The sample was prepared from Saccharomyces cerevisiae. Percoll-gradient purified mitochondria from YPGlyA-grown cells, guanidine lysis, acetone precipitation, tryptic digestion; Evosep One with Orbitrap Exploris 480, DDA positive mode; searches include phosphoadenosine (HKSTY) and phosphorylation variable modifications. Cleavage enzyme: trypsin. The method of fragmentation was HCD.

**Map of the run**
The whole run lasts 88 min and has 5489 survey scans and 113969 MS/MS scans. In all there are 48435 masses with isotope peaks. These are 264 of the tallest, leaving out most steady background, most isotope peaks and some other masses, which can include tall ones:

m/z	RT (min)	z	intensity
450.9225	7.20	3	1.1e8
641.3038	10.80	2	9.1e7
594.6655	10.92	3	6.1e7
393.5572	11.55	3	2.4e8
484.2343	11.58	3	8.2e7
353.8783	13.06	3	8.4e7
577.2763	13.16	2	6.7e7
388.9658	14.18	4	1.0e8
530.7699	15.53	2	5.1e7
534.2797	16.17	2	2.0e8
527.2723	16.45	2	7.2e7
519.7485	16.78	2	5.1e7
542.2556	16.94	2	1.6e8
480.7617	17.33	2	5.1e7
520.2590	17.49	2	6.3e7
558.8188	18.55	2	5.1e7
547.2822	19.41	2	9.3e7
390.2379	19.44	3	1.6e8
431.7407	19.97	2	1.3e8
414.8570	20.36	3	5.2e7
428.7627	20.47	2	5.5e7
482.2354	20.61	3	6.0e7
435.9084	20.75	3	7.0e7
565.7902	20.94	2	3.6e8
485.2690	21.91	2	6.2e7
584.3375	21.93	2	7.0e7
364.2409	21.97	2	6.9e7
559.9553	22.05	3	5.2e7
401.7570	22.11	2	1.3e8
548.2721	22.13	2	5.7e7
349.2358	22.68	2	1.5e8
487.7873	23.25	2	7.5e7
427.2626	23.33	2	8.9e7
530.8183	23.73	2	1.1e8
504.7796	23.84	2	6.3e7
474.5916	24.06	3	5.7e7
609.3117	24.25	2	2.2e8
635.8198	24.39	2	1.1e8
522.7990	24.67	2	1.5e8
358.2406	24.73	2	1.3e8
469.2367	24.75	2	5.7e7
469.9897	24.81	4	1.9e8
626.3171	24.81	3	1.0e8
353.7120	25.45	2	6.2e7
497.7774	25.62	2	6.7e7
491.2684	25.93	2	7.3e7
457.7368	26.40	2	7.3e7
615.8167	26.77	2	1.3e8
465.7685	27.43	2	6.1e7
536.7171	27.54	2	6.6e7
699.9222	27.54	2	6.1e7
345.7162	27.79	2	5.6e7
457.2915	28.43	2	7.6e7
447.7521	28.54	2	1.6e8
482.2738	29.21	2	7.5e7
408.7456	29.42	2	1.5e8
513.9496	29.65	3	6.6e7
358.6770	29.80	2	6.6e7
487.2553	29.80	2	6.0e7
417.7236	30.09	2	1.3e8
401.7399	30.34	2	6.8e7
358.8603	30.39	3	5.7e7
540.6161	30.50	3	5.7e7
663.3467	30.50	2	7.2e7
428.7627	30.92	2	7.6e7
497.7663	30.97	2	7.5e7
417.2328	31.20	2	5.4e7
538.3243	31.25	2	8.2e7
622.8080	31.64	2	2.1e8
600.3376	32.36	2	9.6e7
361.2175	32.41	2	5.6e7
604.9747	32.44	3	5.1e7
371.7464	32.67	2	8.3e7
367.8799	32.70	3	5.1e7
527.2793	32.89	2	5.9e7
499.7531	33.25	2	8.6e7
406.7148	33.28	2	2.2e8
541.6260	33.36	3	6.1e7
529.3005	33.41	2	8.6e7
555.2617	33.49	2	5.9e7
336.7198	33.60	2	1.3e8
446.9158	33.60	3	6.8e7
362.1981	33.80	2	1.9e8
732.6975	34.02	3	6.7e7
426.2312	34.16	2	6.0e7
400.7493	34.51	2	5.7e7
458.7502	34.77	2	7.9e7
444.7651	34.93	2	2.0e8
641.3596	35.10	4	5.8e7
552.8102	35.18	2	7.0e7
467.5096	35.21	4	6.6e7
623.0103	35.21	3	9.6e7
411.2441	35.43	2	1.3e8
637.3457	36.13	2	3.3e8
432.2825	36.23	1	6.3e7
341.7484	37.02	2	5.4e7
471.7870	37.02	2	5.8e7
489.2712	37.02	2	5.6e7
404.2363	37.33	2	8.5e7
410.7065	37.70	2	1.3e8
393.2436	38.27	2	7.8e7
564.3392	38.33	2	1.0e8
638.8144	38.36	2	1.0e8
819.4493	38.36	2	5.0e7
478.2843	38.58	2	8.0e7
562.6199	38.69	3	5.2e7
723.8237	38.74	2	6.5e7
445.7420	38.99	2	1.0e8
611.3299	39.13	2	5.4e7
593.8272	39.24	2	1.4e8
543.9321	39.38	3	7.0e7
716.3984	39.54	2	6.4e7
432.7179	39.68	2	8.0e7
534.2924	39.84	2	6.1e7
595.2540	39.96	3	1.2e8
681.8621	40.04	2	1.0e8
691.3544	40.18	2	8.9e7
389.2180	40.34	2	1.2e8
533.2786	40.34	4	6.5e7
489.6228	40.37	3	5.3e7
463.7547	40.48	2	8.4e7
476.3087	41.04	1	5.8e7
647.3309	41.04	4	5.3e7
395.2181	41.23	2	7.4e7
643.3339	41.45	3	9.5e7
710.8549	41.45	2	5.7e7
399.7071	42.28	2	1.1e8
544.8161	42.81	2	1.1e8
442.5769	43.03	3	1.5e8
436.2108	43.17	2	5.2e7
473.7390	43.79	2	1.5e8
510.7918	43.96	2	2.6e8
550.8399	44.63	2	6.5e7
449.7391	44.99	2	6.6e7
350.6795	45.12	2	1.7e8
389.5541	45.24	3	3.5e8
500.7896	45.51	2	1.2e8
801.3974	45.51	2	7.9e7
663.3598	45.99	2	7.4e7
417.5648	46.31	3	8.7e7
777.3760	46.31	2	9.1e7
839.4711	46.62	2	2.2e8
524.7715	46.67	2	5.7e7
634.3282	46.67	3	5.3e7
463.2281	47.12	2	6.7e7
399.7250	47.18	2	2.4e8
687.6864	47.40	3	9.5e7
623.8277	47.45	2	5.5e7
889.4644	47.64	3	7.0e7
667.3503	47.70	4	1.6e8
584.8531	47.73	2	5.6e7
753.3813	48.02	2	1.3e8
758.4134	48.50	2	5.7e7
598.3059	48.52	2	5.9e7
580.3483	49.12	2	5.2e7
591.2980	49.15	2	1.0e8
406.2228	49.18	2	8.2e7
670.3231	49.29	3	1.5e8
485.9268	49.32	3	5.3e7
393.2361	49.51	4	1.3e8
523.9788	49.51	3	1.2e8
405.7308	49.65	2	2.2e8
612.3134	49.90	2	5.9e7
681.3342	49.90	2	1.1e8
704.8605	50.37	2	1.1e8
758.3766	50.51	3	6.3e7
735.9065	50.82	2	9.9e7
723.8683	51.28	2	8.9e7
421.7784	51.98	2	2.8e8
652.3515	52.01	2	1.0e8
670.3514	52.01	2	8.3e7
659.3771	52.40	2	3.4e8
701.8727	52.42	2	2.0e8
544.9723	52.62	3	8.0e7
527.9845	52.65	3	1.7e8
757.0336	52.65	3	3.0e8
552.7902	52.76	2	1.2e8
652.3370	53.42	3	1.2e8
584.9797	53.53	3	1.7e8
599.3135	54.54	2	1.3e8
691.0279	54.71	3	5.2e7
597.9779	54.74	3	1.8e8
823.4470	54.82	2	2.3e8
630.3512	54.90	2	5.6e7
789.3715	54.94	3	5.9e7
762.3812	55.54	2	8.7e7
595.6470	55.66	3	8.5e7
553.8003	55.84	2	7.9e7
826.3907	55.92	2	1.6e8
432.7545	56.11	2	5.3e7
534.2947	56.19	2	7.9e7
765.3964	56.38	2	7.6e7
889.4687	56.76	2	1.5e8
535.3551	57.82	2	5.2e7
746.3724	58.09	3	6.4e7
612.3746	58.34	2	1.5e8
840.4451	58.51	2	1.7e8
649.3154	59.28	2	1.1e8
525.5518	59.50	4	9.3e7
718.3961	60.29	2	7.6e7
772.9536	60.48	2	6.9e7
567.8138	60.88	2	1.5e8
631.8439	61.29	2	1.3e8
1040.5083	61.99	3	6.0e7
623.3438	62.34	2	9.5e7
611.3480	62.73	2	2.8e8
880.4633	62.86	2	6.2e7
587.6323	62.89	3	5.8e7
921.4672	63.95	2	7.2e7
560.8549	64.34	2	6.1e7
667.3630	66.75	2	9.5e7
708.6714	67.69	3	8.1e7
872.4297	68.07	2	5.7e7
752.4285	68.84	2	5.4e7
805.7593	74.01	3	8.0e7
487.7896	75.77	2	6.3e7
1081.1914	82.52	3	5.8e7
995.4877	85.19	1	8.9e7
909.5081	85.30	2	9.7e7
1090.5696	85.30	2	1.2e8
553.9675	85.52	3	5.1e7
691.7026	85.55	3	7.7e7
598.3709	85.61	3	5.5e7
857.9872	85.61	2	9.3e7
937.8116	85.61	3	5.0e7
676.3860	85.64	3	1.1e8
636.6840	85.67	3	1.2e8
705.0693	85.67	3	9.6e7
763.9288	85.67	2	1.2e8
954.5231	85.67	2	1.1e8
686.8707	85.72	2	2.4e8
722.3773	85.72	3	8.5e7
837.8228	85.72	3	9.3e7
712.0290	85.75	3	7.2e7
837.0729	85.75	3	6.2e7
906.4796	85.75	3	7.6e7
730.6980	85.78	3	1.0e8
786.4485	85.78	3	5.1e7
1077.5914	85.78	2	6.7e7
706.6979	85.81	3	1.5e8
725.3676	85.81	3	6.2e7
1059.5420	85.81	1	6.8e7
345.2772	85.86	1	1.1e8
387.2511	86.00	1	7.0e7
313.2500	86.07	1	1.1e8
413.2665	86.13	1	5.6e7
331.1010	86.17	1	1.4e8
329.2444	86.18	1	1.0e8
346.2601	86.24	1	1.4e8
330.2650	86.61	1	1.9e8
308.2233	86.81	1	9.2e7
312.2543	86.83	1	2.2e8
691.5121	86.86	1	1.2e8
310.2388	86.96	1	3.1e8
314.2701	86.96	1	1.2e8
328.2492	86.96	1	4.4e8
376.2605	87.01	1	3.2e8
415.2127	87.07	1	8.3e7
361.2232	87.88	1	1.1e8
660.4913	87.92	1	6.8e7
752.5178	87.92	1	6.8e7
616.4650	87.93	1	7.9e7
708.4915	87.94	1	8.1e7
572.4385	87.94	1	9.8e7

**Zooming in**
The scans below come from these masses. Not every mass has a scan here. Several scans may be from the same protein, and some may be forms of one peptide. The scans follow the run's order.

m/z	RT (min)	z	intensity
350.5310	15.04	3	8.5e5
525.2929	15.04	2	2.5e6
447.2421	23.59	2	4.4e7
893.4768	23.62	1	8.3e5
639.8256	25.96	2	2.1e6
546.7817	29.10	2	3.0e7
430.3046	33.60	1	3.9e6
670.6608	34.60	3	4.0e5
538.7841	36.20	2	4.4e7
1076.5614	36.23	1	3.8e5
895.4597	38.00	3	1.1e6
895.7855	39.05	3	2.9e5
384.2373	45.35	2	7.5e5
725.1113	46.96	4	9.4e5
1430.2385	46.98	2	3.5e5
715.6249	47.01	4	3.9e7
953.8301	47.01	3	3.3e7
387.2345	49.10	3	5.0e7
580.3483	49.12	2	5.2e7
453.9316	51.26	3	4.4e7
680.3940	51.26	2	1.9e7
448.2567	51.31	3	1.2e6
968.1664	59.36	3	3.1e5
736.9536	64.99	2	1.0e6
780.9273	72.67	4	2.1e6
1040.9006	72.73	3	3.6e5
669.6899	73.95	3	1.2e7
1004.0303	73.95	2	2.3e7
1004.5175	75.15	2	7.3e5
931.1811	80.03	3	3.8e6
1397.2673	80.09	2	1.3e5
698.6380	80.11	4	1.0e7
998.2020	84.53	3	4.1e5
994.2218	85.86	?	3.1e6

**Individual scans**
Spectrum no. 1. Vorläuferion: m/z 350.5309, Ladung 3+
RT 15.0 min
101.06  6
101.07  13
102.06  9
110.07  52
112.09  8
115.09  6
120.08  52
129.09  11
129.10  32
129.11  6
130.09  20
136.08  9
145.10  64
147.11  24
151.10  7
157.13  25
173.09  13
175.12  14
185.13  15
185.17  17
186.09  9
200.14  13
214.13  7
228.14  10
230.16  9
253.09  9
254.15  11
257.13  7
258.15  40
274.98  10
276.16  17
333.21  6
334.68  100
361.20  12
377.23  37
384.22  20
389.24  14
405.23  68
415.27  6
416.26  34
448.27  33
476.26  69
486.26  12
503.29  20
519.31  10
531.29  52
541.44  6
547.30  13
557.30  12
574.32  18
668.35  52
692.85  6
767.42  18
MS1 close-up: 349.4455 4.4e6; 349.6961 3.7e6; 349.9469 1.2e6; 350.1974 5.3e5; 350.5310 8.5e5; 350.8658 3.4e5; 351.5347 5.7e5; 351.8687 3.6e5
Interpreted peaks:
y1	147.11
y2	276.16
y3	389.24
y4	503.29
y5	574.32
b3	405.23
b4	476.26
b5	547.30
y1-H2O	129.10
y1-NH3	130.09
y4-NH3	486.26
y5-NH3	557.30
a1	129.11
a2	230.16
a3	377.23
a4	448.27
a5	519.31
int. AAN	257.13
imm. E	102.06
imm. R-NH3	112.09
imm. F	120.08
Candidate sequences: {"RTFAANLEK": "99%"}
Protein: Rotenone-insensitive NADH-ubiquinone oxidoreductase, mitochondrial (NDI1, P32340)

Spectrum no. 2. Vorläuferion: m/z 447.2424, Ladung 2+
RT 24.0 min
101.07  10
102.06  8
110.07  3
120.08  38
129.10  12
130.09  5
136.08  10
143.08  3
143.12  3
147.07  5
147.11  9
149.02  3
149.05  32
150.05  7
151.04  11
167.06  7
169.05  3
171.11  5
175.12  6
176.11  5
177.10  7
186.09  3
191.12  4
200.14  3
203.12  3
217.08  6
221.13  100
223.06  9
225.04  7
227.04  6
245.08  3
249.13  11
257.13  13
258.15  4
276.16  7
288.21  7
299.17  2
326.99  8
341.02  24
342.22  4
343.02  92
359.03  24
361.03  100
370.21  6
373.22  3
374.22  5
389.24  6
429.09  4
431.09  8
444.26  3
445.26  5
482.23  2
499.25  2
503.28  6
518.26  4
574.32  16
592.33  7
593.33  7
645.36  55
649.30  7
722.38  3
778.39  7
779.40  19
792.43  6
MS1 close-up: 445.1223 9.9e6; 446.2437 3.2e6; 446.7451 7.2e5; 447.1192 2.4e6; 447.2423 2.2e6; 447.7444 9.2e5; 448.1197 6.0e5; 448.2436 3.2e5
Against scan 1, this peptide measures about 156.10 Da lighter. The peaks in common include that scan's y1, y2, y3, y4 and y5. Shifted by that mass: that scan's b3 to 249.13 (b2 here).
Interpreted peaks:
y1	147.11
y2	276.16
y3	389.24
y4	503.28
y5	574.32
y6	645.36
y7	792.43
b2	249.13
y1-H2O	129.10
y1-NH3	130.09
y2-H2O	258.15
a2	221.13
int. AAN	257.13
int. ANL	299.17
int. AANL	370.21
imm. E	102.06
imm. F	120.08
Candidate sequences: {"TFAANLEK": "99%"}
Protein: Rotenone-insensitive NADH-ubiquinone oxidoreductase, mitochondrial (NDI1, P32340)

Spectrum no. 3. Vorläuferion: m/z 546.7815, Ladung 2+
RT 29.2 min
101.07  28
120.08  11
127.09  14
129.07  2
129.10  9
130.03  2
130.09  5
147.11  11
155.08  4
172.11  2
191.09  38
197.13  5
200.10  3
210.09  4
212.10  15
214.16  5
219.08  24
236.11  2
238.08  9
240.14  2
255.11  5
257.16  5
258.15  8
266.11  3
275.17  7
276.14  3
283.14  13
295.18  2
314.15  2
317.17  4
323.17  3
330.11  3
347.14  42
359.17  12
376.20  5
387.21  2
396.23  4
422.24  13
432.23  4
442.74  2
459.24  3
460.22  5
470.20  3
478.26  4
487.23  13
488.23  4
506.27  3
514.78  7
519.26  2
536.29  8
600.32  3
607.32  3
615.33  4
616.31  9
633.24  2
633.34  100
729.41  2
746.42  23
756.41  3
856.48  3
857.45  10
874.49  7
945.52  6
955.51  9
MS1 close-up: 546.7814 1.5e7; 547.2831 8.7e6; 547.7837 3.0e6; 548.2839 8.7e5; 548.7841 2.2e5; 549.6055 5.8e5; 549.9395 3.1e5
Interpreted peaks:
y1	147.11
y2	275.17
y3	422.24
y4	536.29
y5	633.34
y5++	317.17
y6	746.42
y7	874.49
y8	945.52
b2	219.08
b3	347.14
b4	460.22
y1-H2O	129.10
y1-NH3	130.09
y2-H2O	257.16
y2-NH3	258.15
y4-NH3	519.26
y5-NH3	616.31
y7-NH3	857.45
b2-CH4SO	155.08
b3-CH4SO	283.14
b3-NH3	330.11
b4-CH4SO	396.23
b6-CH4SO	607.32
a2	191.09
a4	432.23
precursor-CH4SO++	514.78
int. AQ-CO	172.11
int. AQ	200.10
int. PN	212.10
int. FQ	276.14
int. PNF	359.17
int. PNFQ	487.23
imm. Q	101.07
imm. F	120.08
Candidate sequences: {"M[Oxidation]AQIPNFQK": "99%"}
Protein: Rotenone-insensitive NADH-ubiquinone oxidoreductase, mitochondrial (NDI1, P32340)

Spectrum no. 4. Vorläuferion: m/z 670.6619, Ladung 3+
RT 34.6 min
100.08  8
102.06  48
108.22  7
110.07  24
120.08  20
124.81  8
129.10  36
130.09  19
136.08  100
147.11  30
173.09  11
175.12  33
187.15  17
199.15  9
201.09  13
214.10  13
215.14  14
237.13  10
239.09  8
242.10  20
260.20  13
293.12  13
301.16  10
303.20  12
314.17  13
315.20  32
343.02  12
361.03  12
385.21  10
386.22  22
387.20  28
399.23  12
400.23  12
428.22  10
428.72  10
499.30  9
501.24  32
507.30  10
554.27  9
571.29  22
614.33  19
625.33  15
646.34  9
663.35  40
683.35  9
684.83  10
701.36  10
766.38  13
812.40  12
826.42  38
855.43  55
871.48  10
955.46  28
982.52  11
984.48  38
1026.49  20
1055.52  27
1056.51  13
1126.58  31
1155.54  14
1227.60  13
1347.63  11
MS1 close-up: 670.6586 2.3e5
Interpreted peaks:
y1	175.12
y3	387.20
y4	501.24
y5	614.33
y6	701.36
y8	855.43
y8++	428.22
y9	984.48
y10	1055.52
y12	1347.63
b4	399.23
b6	663.35
b7	826.42
b8	955.46
b9	1026.49
b10	1155.54
b15++	812.40
y6-H2O	683.35
y7-H2O	766.38
int. EA-CO	173.09
int. EA	201.09
int. YE	293.12
imm. E	102.06
imm. Y	136.08
y8++ M+1	428.72
Candidate sequences: {"KGNVTYYEAEAT[Dehydrated]SINPDR": "80%", "KGNVTYYEAEATS[Dehydrated]INPDR": "10%"}
Localization is not certain.
Protein: Rotenone-insensitive NADH-ubiquinone oxidoreductase, mitochondrial (NDI1, P32340)

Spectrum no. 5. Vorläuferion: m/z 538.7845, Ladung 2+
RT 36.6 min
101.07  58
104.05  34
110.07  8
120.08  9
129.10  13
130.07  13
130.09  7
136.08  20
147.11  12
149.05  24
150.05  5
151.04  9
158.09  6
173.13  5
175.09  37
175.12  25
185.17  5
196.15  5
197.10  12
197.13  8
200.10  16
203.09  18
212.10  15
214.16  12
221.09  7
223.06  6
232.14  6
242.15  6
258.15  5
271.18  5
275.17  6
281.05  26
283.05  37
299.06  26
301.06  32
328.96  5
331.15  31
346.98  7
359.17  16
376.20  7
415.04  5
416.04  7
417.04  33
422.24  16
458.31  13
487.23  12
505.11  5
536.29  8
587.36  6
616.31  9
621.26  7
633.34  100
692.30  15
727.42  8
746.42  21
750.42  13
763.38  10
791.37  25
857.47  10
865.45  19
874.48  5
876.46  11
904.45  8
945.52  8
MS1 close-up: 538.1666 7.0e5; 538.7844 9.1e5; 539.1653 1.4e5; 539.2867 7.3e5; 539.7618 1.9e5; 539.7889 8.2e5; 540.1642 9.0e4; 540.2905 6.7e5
Against scan 3, this peptide measures about 15.99 Da lighter. The peaks in common include that scan's y1, y2, y3, y4, y5, y6, y7 and y8. Shifted by that mass: that scan's b2 to 203.09, b3 to 331.15.
Interpreted peaks:
y1	147.11
y2	275.17
y3	422.24
y4	536.29
y5	633.34
y6	746.42
y7	874.48
y8	945.52
b2	203.09
b3	331.15
y1-H2O	129.10
y1-NH3	130.09
y2-NH3	258.15
y5-NH3	616.31
y7-NH3	857.47
a2	175.09
int. PNF	359.17
int. PNFQ	487.23
imm. Q	101.07
imm. M	104.05
imm. F	120.08
Candidate sequences: {"MAQIPNFQK": "99%"}
Protein: Rotenone-insensitive NADH-ubiquinone oxidoreductase, mitochondrial (NDI1, P32340)

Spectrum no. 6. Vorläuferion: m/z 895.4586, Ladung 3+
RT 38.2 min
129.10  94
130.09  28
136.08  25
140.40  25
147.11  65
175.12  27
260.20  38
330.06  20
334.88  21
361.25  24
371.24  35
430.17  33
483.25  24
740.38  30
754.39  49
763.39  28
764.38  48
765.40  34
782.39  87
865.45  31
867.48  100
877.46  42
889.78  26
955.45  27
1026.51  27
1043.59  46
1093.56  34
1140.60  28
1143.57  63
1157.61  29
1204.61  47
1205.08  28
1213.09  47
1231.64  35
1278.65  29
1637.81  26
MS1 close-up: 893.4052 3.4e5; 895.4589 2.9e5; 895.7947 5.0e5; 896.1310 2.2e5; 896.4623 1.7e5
Interpreted peaks:
y1	147.11
y2	260.20
y3	361.25
y9	1043.59
y16++	865.45
y20++	1143.57
y23++	1278.65
b8	955.45
b14++	764.38
b22++	1213.09
y1-H2O	129.10
y1-NH3	130.09
y10-NH3	1140.60
b5-NH3	483.25
precursor-NH3+++	889.78
imm. Y	136.08
Candidate sequences: {"KGNVTYYEAEATSINPDRNTVTIK": "90%"}
Protein: Rotenone-insensitive NADH-ubiquinone oxidoreductase, mitochondrial (NDI1, P32340)

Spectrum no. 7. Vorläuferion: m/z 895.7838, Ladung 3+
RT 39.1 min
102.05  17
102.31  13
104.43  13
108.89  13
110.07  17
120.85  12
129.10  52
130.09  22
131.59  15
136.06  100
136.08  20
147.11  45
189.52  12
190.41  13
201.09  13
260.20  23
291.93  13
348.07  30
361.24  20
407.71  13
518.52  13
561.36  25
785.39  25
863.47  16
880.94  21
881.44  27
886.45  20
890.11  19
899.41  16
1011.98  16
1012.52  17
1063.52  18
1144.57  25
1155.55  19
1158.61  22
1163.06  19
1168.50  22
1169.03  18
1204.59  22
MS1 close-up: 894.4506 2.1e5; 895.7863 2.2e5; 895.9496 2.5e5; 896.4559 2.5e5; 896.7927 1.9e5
Compared with scan 6, this peptide measures about 0.98 Da heavier. Recurring here: scan 6's y1, y2 and y3.
Interpreted peaks:
y1	147.11
y2	260.20
y3	361.24
y5	561.36
y10	1158.61
y18++	1011.98
b10	1155.55
b21++	1163.06
y1-H2O	129.10
y1-NH3	130.09
b22-H2O++	1204.59
precursor-NH3+++	890.11
imm. E	102.05
imm. Y	136.08
Candidate sequences: {"KGNVTYYEAEATSINPDRN[Deamidated]TVTIK": "70%"}
Protein: Rotenone-insensitive NADH-ubiquinone oxidoreductase, mitochondrial (NDI1, P32340), if the peptide is right

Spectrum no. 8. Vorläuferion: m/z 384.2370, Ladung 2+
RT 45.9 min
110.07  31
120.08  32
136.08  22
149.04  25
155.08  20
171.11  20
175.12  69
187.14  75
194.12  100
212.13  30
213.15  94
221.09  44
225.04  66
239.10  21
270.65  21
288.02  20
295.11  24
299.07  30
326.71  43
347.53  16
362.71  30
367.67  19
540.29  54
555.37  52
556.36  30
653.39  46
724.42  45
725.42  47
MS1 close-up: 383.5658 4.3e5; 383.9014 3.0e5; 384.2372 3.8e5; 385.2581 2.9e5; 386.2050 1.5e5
Interpreted peaks:
y4	556.36
b2	155.08
Candidate sequences: {"GPGRPRK": "45%"}
Protein: Suppressor of mar1-1 protein (SUM1, P46676), if the peptide is right

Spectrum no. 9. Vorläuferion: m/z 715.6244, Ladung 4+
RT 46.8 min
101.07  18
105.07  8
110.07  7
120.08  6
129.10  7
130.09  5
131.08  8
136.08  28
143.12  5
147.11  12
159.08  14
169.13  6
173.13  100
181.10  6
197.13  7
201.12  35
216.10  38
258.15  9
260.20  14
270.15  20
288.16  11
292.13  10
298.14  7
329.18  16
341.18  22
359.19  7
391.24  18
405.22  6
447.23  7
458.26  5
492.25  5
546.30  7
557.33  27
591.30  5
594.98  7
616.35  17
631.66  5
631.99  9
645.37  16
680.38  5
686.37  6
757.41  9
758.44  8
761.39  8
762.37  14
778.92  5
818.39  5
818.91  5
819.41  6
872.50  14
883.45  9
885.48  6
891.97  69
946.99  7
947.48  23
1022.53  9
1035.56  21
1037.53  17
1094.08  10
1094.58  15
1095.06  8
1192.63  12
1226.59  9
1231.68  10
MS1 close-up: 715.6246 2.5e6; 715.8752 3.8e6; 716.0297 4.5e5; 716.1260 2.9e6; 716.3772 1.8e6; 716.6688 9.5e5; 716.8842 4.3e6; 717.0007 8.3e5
Interpreted peaks:
y1	147.11
y2	260.20
y5	557.33
y6	686.37
y7	757.41
y8	885.48
y9	1022.53
y11	1192.63
y14++	778.92
y16++	891.97
y16+++	594.98
y18++	1037.53
y19++	1094.08
b2	201.12
b3	288.16
b4	359.19
b5	458.26
y1-H2O	129.10
y1-NH3	130.09
y16-NH3++	883.45
y17-H2O++	946.99
y17-NH3++	947.48
b3-H2O	270.15
b4-H2O	341.18
a2	173.13
int. SA-CO	131.08
int. SA	159.08
int. SQ	216.10
int. SAV	258.15
int. YQ	292.13
int. AEP	298.14
int. SQL	329.18
int. QLY	405.22
int. SQLY	492.25
int. PENHL	591.30
imm. Q	101.07
imm. H	110.07
imm. Y	136.08
y19++ M+1	1094.58
Candidate sequences: {"SLSAVSQLYQPENHLGLHQAEPAEIK": "99%"}
Protein: Rotenone-insensitive NADH-ubiquinone oxidoreductase, mitochondrial (NDI1, P32340)

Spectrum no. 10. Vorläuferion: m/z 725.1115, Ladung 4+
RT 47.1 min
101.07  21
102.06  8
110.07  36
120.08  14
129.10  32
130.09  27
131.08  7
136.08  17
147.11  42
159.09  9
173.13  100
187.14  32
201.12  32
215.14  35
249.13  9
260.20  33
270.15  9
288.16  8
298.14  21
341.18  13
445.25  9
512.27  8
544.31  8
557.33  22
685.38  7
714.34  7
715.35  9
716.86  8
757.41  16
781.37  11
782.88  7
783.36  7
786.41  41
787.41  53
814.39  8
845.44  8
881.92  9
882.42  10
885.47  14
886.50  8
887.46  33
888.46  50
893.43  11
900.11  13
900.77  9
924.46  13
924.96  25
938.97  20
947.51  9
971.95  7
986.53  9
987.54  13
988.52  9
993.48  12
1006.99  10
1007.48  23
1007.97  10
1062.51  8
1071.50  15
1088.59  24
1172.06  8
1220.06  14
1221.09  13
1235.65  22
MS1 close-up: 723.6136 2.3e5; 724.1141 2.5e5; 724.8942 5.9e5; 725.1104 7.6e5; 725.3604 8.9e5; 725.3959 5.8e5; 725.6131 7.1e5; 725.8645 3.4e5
Interpreted peaks:
y1	147.11
y2	260.20
y5	557.33
y7	757.41
y8	885.47
b2	201.12
b3	288.16
b16++	881.92
b18++	1006.99
b19+++	714.34
y1-H2O	129.10
y1-NH3	130.09
b3-H2O	270.15
b4-H2O	341.18
b19-NH3++	1062.51
a2	173.13
int. AEP	298.14
imm. Q	101.07
imm. E	102.06
imm. H	110.07
imm. Y	136.08
b16++ M+1	882.42
Candidate sequences: {"SLSAVSQLYQPENHLGLHQAEPAEIK with a calcium ion in place of two protons (+37.947 Da); the site is not settled": "40%"}
Protein: Rotenone-insensitive NADH-ubiquinone oxidoreductase, mitochondrial (NDI1, P32340), if the peptide is right

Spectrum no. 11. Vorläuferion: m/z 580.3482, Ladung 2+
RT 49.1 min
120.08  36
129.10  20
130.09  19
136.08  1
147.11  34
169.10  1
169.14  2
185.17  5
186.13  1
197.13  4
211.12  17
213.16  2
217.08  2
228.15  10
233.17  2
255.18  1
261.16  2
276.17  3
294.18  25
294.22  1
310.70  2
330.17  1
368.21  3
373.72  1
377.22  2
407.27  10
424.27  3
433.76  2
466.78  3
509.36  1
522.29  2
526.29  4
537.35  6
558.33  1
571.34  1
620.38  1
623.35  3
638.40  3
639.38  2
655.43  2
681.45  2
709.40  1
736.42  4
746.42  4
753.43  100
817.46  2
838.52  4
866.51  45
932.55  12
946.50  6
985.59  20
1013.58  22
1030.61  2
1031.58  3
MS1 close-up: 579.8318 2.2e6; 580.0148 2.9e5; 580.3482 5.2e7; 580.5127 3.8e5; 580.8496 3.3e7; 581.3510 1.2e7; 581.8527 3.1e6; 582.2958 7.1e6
Interpreted peaks:
y1	147.11
y2	294.18
y3	407.27
y4	522.29
y5	623.35
y8	932.55
y8++	466.78
b2	228.15
b4	424.27
b5	537.35
b6	638.40
b7	753.43
b7++	377.22
b8	866.51
b8++	433.76
b9	1013.58
y1-H2O	129.10
y1-NH3	130.09
y2-H2O	276.17
b2-NH3	211.12
b6-H2O	620.38
b6-H2O++	310.70
b7-H2O++	368.21
a5	509.36
a8	838.52
a9	985.59
precursor-H2O++	571.34
int. PV-CO	169.14
int. VI-CO	185.17
int. PV	197.13
int. VI	213.16
int. TD	217.08
int. LF-CO	233.17
int. LF	261.16
int. ITD	330.17
int. PVITD	526.29
int. PVITDL	639.38
imm. F	120.08
Candidate sequences: {"ARPVITDLFK": "99%"}
Protein: Rotenone-insensitive NADH-ubiquinone oxidoreductase, mitochondrial (NDI1, P32340)

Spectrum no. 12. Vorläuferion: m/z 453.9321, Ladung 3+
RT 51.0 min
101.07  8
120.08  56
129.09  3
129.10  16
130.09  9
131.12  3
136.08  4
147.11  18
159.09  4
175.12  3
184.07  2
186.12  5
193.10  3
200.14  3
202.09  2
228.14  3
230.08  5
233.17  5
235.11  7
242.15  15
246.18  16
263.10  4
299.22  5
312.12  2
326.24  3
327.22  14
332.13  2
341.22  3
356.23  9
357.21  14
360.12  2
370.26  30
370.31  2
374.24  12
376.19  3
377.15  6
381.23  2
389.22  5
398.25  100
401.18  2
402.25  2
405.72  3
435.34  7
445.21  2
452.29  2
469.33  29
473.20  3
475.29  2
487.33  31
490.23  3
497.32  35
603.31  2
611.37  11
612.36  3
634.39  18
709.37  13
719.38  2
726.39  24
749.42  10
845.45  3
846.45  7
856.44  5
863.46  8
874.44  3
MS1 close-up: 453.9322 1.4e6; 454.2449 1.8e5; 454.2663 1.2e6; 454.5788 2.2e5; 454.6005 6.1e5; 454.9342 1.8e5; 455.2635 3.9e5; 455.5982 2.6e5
Interpreted peaks:
y1	147.11
y2	246.18
y3	374.24
y4	487.33
y5	634.39
y6	749.42
y7	863.46
b3	327.22
b4	398.25
b5	497.32
b6	611.37
b7	726.39
y1-H2O	129.10
y1-NH3	130.09
y3-H2O	356.23
y3-NH3	357.21
y7-H2O	845.45
b4-NH3	381.23
b7-NH3	709.37
b8-NH3	856.44
a3	299.22
a4	370.26
a5	469.33
int. QV-CO	200.14
int. ND-CO	202.09
int. QV	228.14
int. ND	230.08
int. DF-CO	235.11
int. LQ	242.15
int. DF	263.10
int. LQV	341.22
int. DFL	376.19
int. NDF	377.15
int. FLQ	389.22
int. NDFL	490.23
imm. Q	101.07
imm. F	120.08
Candidate sequences: {"RGLAVNDFLQVK": "99%"}
Protein: Rotenone-insensitive NADH-ubiquinone oxidoreductase, mitochondrial (NDI1, P32340)

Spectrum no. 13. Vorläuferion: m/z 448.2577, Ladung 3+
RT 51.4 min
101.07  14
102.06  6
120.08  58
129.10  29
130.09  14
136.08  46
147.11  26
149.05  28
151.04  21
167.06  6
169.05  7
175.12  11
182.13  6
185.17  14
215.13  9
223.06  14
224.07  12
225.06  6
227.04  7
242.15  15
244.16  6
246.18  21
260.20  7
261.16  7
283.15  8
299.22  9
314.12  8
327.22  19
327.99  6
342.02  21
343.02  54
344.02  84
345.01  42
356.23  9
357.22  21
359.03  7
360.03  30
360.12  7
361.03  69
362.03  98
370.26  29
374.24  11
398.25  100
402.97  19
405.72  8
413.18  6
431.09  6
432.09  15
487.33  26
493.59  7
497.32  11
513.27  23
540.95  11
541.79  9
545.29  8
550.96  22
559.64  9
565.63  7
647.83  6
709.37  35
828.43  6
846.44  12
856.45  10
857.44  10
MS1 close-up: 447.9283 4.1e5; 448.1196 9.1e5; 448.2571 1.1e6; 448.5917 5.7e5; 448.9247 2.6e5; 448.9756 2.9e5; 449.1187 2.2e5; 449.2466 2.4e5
Relative to scan 12, the neutral mass is about 17.02 Da lighter. Shared peaks include that scan's b3, b4, b5, y1, y2, y3 and y4. Shifted by that mass: scan 12's b7 to 709.37, y7 to 846.44.
Interpreted peaks:
y1	147.11
y2	246.18
y3	374.24
y4	487.33
y4++	244.16
y7	846.44
b3	327.22
b4	398.25
b5	497.32
b7	709.37
b8	856.45
y1-H2O	129.10
y1-NH3	130.09
y3-H2O	356.23
y3-NH3	357.22
y7-H2O	828.43
a3	299.22
a4	370.26
int. GLA	242.15
int. N[Ammonia-loss]DF	360.12
imm. Q	101.07
imm. F	120.08
Candidate sequences: {"RGLAVN[Ammonia-loss]DFLQVK": "75%"}
Protein: Rotenone-insensitive NADH-ubiquinone oxidoreductase, mitochondrial (NDI1, P32340), if the peptide is right

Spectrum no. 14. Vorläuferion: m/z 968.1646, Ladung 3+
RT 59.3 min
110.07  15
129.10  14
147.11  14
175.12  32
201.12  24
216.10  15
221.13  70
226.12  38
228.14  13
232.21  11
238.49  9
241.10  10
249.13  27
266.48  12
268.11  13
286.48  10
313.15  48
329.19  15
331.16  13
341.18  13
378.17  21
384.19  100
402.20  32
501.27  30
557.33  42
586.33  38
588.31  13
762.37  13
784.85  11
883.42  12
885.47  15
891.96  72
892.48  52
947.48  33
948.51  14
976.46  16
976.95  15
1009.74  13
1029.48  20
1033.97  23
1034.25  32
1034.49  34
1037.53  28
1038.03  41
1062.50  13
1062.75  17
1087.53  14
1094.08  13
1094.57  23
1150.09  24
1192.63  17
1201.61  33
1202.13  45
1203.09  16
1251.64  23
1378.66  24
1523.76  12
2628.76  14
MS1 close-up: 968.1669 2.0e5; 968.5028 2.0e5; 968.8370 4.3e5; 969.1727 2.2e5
Interpreted peaks:
y1	147.11
y5	557.33
y8	885.47
y11	1192.63
y16++	891.96
y18++	1037.53
y19++	1094.08
y21++	1201.61
b3	331.16
b4	402.20
b5	501.27
b6	588.31
y1-H2O	129.10
y17-NH3++	947.48
b2-H2O	226.12
b3-H2O	313.15
b4-H2O	384.19
int. SQL	329.19
imm. H	110.07
Candidate sequences: {"[Carbamyl]-SLSAVSQLYQPENHLGLHQAEPAEIK": "40%"}
Protein: Rotenone-insensitive NADH-ubiquinone oxidoreductase, mitochondrial (NDI1, P32340), if the peptide is right

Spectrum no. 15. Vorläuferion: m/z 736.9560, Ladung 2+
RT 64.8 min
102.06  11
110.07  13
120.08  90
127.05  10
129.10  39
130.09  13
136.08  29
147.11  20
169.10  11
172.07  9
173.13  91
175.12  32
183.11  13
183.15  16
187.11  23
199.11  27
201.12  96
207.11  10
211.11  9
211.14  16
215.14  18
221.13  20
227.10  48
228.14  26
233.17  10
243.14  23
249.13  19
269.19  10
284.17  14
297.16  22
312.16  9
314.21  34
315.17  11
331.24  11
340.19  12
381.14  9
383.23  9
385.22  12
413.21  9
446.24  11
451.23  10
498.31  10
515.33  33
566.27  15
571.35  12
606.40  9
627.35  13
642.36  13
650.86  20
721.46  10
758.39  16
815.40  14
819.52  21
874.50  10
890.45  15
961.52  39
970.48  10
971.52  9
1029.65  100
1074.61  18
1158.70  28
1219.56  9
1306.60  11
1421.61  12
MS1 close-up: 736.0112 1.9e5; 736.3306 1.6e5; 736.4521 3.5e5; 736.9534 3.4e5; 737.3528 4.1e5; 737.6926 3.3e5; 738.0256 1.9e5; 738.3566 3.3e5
Interpreted peaks:
y1	147.11
y5	606.40
y7	819.52
y9	1029.65
y9++	515.33
y10	1158.70
b2	201.12
b3	314.21
y1-H2O	129.10
y1-NH3	130.09
b2-H2O	183.11
a2	173.13
int. IEP	340.19
int. NFAL	446.24
imm. E	102.06
imm. F	120.08
Candidate sequences: {"SIIEPIVNFALKK selected as M+1": "99%"}
Protein: Rotenone-insensitive NADH-ubiquinone oxidoreductase, mitochondrial (NDI1, P32340)

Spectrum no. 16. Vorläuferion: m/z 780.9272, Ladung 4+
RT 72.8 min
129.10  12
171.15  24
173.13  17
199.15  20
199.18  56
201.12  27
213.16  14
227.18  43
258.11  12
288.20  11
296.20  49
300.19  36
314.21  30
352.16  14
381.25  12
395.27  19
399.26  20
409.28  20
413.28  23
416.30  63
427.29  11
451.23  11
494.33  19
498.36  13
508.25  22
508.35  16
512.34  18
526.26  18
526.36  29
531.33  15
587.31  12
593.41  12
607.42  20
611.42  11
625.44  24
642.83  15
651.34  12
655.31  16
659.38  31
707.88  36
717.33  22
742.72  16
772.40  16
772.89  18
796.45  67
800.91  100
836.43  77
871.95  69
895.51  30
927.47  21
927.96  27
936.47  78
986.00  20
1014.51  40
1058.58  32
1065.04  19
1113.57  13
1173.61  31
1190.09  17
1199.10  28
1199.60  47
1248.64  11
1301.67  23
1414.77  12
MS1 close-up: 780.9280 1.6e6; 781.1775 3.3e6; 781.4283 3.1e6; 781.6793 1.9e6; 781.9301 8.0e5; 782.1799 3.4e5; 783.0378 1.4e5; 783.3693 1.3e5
Interpreted peaks:
y3	416.30
y4	531.33
y5	659.38
y6	796.45
y7	895.51
y8	1058.58
y9	1173.61
y9++	587.31
y10	1301.67
y10++	651.34
y11++	707.88
y12++	772.40
y13++	800.91
y14++	836.43
y15++	871.95
y16++	936.47
y17++	986.00
y18++	1014.51
y19++	1065.04
y20++	1113.57
y23++	1199.10
y24++	1248.64
b2	227.18
b3	314.21
b4	427.29
b5	526.36
y1-H2O	129.10
y16-H2O++	927.47
y16-NH3++	927.96
y23-H2O++	1190.09
b3-H2O	296.20
b4-H2O	409.28
b5-H2O	508.35
b6-H2O	607.42
a2	199.18
int. VV-CO	171.15
int. LS-CO	173.13
int. VV	199.15
int. LS	201.12
int. IV	213.16
int. AGE	258.11
int. SIV	300.19
int. LSIV	413.28
y23++ M+1	1199.60
Candidate sequences: {"LLSIVVVGGGPTGVEAAGELQDYVHQDLRK": "99%"}
Protein: Rotenone-insensitive NADH-ubiquinone oxidoreductase, mitochondrial (NDI1, P32340)

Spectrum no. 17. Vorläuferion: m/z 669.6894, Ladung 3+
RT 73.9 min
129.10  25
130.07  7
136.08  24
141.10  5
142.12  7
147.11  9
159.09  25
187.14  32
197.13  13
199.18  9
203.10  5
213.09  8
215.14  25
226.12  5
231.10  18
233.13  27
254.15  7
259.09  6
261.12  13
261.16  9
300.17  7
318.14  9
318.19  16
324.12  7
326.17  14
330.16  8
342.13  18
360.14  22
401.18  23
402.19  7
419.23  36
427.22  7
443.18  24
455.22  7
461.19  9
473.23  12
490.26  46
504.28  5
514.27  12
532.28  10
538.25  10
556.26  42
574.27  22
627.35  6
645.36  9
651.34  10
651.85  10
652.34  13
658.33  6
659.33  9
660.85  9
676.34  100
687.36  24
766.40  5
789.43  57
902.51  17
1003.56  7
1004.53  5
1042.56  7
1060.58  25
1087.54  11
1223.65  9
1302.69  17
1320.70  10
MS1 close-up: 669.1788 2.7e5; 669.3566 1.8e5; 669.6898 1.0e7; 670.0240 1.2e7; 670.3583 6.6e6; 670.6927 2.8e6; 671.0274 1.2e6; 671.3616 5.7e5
Interpreted peaks:
y1	147.11
y2	261.16
y5	490.26
y6	676.34
y7	789.43
y8	902.51
y9	1003.56
y10	1060.58
y11	1223.65
y12	1320.70
y12++	660.85
b2	215.14
b4	473.23
b5	574.27
b6	687.36
y1-H2O	129.10
y6-H2O	658.33
y6-NH3++	330.16
y12-H2O	1302.69
y12-H2O++	651.85
y12-NH3++	652.34
b2-H2O	197.13
b3-H2O	326.17
b4-H2O	455.22
b5-H2O	556.26
b7-H2O	766.40
b10-H2O	1087.54
a2	187.14
int. TE-CO	203.10
int. TE-H2O	213.09
int. TE	231.10
int. PY-CO	233.13
int. EE	259.09
int. PY	261.12
int. IW	300.17
int. TEE-H2O	342.13
int. TEE	360.14
int. TEET	461.19
int. PYGTL	532.28
int. PYGTLI	645.36
imm. Y	136.08
imm. W	159.09
Candidate sequences: {"ITEETIPYGTLIWATGNK": "99%"}
Protein: Rotenone-insensitive NADH-ubiquinone oxidoreductase, mitochondrial (NDI1, P32340)

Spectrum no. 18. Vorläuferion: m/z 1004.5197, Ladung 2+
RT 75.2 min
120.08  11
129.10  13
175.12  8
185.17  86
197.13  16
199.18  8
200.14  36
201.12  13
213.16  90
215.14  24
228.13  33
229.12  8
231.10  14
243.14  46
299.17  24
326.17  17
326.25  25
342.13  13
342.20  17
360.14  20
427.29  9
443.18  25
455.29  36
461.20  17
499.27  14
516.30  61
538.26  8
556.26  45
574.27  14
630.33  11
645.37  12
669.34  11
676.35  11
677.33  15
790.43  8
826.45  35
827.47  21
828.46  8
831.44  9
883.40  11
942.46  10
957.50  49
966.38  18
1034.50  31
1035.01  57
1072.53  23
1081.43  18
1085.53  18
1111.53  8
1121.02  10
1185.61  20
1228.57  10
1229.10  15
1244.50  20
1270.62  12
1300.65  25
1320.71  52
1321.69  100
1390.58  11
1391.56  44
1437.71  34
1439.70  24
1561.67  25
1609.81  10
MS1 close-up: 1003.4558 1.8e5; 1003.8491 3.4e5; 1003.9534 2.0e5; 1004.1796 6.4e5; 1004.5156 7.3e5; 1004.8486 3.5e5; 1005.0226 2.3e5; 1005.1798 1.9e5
Interpreted peaks:
y6	677.33
y12	1321.69
b2	215.14
b5	574.27
y1-H2O	129.10
b2-H2O	197.13
b3-H2O	326.17
b5-H2O	556.26
b6-H2O	669.34
Candidate sequences: {"ITEETIPYGTLIWATGN[Deamidated]K": "35%"}
Protein: Rotenone-insensitive NADH-ubiquinone oxidoreductase, mitochondrial (NDI1, P32340), if the peptide is right

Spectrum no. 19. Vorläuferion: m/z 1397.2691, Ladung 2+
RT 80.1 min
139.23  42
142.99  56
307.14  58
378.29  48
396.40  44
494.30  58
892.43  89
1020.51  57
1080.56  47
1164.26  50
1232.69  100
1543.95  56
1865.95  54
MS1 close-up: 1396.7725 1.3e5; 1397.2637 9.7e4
Interpreted peaks:
y4	494.30
y23++	1232.69
b8	892.43
b9	1020.51
Candidate sequences: {"VIDPQHSDKPNVLILGSGWGAISFLK selected as M+2": "60%"}
Protein: Rotenone-insensitive NADH-ubiquinone oxidoreductase, mitochondrial (NDI1, P32340), if the peptide is right

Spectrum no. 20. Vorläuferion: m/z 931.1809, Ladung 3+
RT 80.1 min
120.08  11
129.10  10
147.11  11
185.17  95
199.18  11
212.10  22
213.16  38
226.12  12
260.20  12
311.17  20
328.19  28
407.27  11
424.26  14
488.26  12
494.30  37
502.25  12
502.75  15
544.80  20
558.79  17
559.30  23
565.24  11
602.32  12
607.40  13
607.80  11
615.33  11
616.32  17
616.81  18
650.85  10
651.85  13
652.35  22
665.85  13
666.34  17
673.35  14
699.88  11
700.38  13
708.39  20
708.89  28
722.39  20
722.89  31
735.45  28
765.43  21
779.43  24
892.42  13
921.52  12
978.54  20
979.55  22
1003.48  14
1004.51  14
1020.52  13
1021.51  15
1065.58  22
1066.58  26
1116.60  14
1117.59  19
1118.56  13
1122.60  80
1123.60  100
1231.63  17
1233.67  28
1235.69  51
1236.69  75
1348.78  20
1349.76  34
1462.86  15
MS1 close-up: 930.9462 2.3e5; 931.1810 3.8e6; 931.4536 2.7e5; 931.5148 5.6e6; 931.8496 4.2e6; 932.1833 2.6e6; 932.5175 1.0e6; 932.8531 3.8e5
Interpreted peaks:
y1	147.11
y2	260.20
y3	407.27
y4	494.30
y7	735.45
y8	921.52
y9	978.54
y10	1065.58
y11	1122.60
y12	1235.69
y13	1348.78
b2	213.16
b3	328.19
b8	892.42
b9	1020.52
b10	1117.59
b10++	559.30
b11	1231.63
b11++	616.32
b12++	665.85
b13++	722.39
y1-H2O	129.10
b9-NH3	1003.48
b9-NH3++	502.25
b11-NH3++	607.80
a2	185.17
int. PN	212.10
int. PQ	226.12
int. PNV	311.17
int. PNVL	424.26
int. PQHSD	565.24
imm. F	120.08
b13++ M+1	722.89
y9 M+1	979.55
b9 M+1	1021.51
y10 M+1	1066.58
y11 M+1	1123.60
y12 M+1	1236.69
Candidate sequences: {"VIDPQHSDKPNVLILGSGWGAISFLK": "99%"}
Protein: Rotenone-insensitive NADH-ubiquinone oxidoreductase, mitochondrial (NDI1, P32340)

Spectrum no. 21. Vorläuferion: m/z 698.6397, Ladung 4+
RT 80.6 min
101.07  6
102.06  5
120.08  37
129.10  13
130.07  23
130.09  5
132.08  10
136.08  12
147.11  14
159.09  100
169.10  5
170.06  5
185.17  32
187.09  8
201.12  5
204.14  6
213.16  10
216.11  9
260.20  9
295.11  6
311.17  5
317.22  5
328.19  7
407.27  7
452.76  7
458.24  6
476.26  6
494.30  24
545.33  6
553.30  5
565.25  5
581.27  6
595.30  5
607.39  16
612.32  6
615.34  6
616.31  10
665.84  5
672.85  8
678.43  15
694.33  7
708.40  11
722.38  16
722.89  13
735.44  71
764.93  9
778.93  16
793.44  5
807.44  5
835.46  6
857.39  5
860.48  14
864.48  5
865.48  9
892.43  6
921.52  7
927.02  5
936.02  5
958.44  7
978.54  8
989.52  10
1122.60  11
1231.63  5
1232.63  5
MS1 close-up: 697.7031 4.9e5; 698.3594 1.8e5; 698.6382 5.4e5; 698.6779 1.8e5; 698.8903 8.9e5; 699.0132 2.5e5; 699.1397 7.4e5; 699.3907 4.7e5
The same neutral mass as scan 20, in a different charge state and at about the same time. The peaks in common include that scan's y1, y2, y3, y4, y7, y8, y9 and y11.
Interpreted peaks:
y1	147.11
y2	260.20
y3	407.27
y3++	204.14
y4	494.30
y5	607.39
y6	678.43
y7	735.44
y8	921.52
y9	978.54
y11	1122.60
y24+++	860.48
b2	213.16
b3	328.19
b5	553.30
b8	892.43
b11	1231.63
b11++	616.31
b12++	665.84
b13++	722.38
b14++	778.93
b15++	835.46
b18++	936.02
y1-H2O	129.10
y1-NH3	130.09
y8-NH3++	452.76
b18-H2O++	927.02
a2	185.17
int. IS	201.12
int. PNV	311.17
imm. Q	101.07
imm. F	120.08
imm. W	159.09
b11 M+1	1232.63
Candidate sequences: {"VIDPQHSDKPNVLILGSGWGAISFLK": "99%"}
Protein: Rotenone-insensitive NADH-ubiquinone oxidoreductase, mitochondrial (NDI1, P32340)
Looks chimeric with: KEYWSYTFEDSLDLLGK, 3+, precursor 698.68. Ions: y3 317.22, y5 545.33, b6 857.39, b7 958.44, y9 989.52

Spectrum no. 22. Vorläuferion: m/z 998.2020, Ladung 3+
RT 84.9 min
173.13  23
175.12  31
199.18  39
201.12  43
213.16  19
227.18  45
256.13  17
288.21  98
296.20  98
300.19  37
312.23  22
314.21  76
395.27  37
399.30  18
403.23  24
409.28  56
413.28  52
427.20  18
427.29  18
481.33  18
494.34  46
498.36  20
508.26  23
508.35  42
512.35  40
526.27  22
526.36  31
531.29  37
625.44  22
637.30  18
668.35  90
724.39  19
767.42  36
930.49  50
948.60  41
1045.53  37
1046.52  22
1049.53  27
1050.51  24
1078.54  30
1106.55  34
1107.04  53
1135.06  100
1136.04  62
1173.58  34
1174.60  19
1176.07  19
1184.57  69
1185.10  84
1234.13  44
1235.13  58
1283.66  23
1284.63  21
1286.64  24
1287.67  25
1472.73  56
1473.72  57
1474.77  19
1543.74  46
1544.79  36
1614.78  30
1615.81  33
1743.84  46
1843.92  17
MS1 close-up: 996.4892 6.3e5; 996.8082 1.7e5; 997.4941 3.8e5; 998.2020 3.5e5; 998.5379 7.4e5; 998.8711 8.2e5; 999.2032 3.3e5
Compared with scan 16, the neutral mass is about 128.10 Da lighter. Recurring here: scan 16's b2, b3, b4 and b5. Moved by the same mass: that scan's y3 to 288.21 (y2 here), y4 to 403.23 (y3 here), y5 to 531.29 (y4 here), y6 to 668.35 (y5 here), y7 to 767.42 (y6 here).
Interpreted peaks:
y1	175.12
y2	288.21
y3	403.23
y4	531.29
y5	668.35
y6	767.42
y7	930.49
y8	1045.53
y9	1173.58
y10	1286.64
y12	1472.73
y13	1543.74
y14	1614.78
y15	1743.84
y19++	1049.53
y21++	1106.55
y22++	1135.06
y23++	1184.57
y24++	1234.13
y25++	1283.66
b2	227.18
b3	314.21
b4	427.29
b5	526.36
b6	625.44
y23-NH3++	1176.07
b3-H2O	296.20
b4-H2O	409.28
b5-H2O	508.35
a2	199.18
int. LS-CO	173.13
int. LS	201.12
int. IV	213.16
int. GPT	256.13
int. SIV	300.19
int. IVV	312.23
int. LSIV	413.28
y21++ M+1	1107.04
Candidate sequences: {"LLSIVVVGGGPTGVEAAGELQDYVHQDLR": "99%"}
Protein: Rotenone-insensitive NADH-ubiquinone oxidoreductase, mitochondrial (NDI1, P32340)

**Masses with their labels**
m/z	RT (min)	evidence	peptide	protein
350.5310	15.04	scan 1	RTFAANLEK	NDI1
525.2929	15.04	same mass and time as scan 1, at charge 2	RTFAANLEK	NDI1
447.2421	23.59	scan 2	TFAANLEK	NDI1
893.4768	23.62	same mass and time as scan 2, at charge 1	TFAANLEK	NDI1
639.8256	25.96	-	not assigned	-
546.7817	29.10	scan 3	M[Oxidation]AQIPNFQK	NDI1
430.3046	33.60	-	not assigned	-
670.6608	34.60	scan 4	KGNVTYYEAEAT[Dehydrated]SINPDR (site uncertain)	NDI1
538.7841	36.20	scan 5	MAQIPNFQK	NDI1
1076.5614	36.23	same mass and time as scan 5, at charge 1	MAQIPNFQK	NDI1
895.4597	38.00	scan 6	KGNVTYYEAEATSINPDRNTVTIK	NDI1
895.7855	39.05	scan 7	KGNVTYYEAEATSINPDRN[Deamidated]TVTIK (uncertain)	NDI1, if the peptide is right
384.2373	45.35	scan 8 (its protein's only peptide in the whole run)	GPGRPRK (only a guess)	SUM1, if the peptide is right (rests on one peptide)
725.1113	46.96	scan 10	SLSAVSQLYQPENHLGLHQAEPAEIK with a calcium ion in place of two protons (+37.947 Da) (unlocalised) (only a guess)	NDI1, if the peptide is right
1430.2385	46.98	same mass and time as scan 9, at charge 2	SLSAVSQLYQPENHLGLHQAEPAEIK	NDI1
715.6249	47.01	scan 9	SLSAVSQLYQPENHLGLHQAEPAEIK	NDI1
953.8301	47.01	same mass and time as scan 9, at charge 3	SLSAVSQLYQPENHLGLHQAEPAEIK	NDI1
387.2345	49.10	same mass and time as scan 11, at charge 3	ARPVITDLFK	NDI1
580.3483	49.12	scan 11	ARPVITDLFK	NDI1
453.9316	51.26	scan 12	RGLAVNDFLQVK	NDI1
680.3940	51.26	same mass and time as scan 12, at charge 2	RGLAVNDFLQVK	NDI1
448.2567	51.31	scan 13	RGLAVN[Ammonia-loss]DFLQVK (uncertain)	NDI1, if the peptide is right
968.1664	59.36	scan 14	[Carbamyl]-SLSAVSQLYQPENHLGLHQAEPAEIK (only a guess)	NDI1, if the peptide is right
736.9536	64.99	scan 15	SIIEPIVNFALKK selected as M+1	NDI1
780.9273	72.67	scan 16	LLSIVVVGGGPTGVEAAGELQDYVHQDLRK	NDI1
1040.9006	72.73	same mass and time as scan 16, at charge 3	LLSIVVVGGGPTGVEAAGELQDYVHQDLRK	NDI1
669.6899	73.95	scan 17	ITEETIPYGTLIWATGNK	NDI1
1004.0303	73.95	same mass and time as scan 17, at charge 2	ITEETIPYGTLIWATGNK	NDI1
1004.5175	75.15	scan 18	ITEETIPYGTLIWATGN[Deamidated]K (only a guess)	NDI1, if the peptide is right
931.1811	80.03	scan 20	VIDPQHSDKPNVLILGSGWGAISFLK	NDI1
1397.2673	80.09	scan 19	VIDPQHSDKPNVLILGSGWGAISFLK selected as M+2 (uncertain)	NDI1, if the peptide is right
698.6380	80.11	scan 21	VIDPQHSDKPNVLILGSGWGAISFLK	NDI1
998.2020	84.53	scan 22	LLSIVVVGGGPTGVEAAGELQDYVHQDLR	NDI1
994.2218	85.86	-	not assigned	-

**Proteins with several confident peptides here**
- Scans 1, 2, 3, 4, 5, 6, 9, 11, 12, 15, 16, 17, 20, 21 and 22: 13 peptides of Rotenone-insensitive NADH-ubiquinone oxidoreductase, mitochondrial (NDI1, P32340). These scans cover residues 45-70, 106-168, 206-214, 228-257, 325-352, 362-373 and 410-418 of its 513 residues. Scans 7, 10, 13, 14, 18 and 19 may belong here too.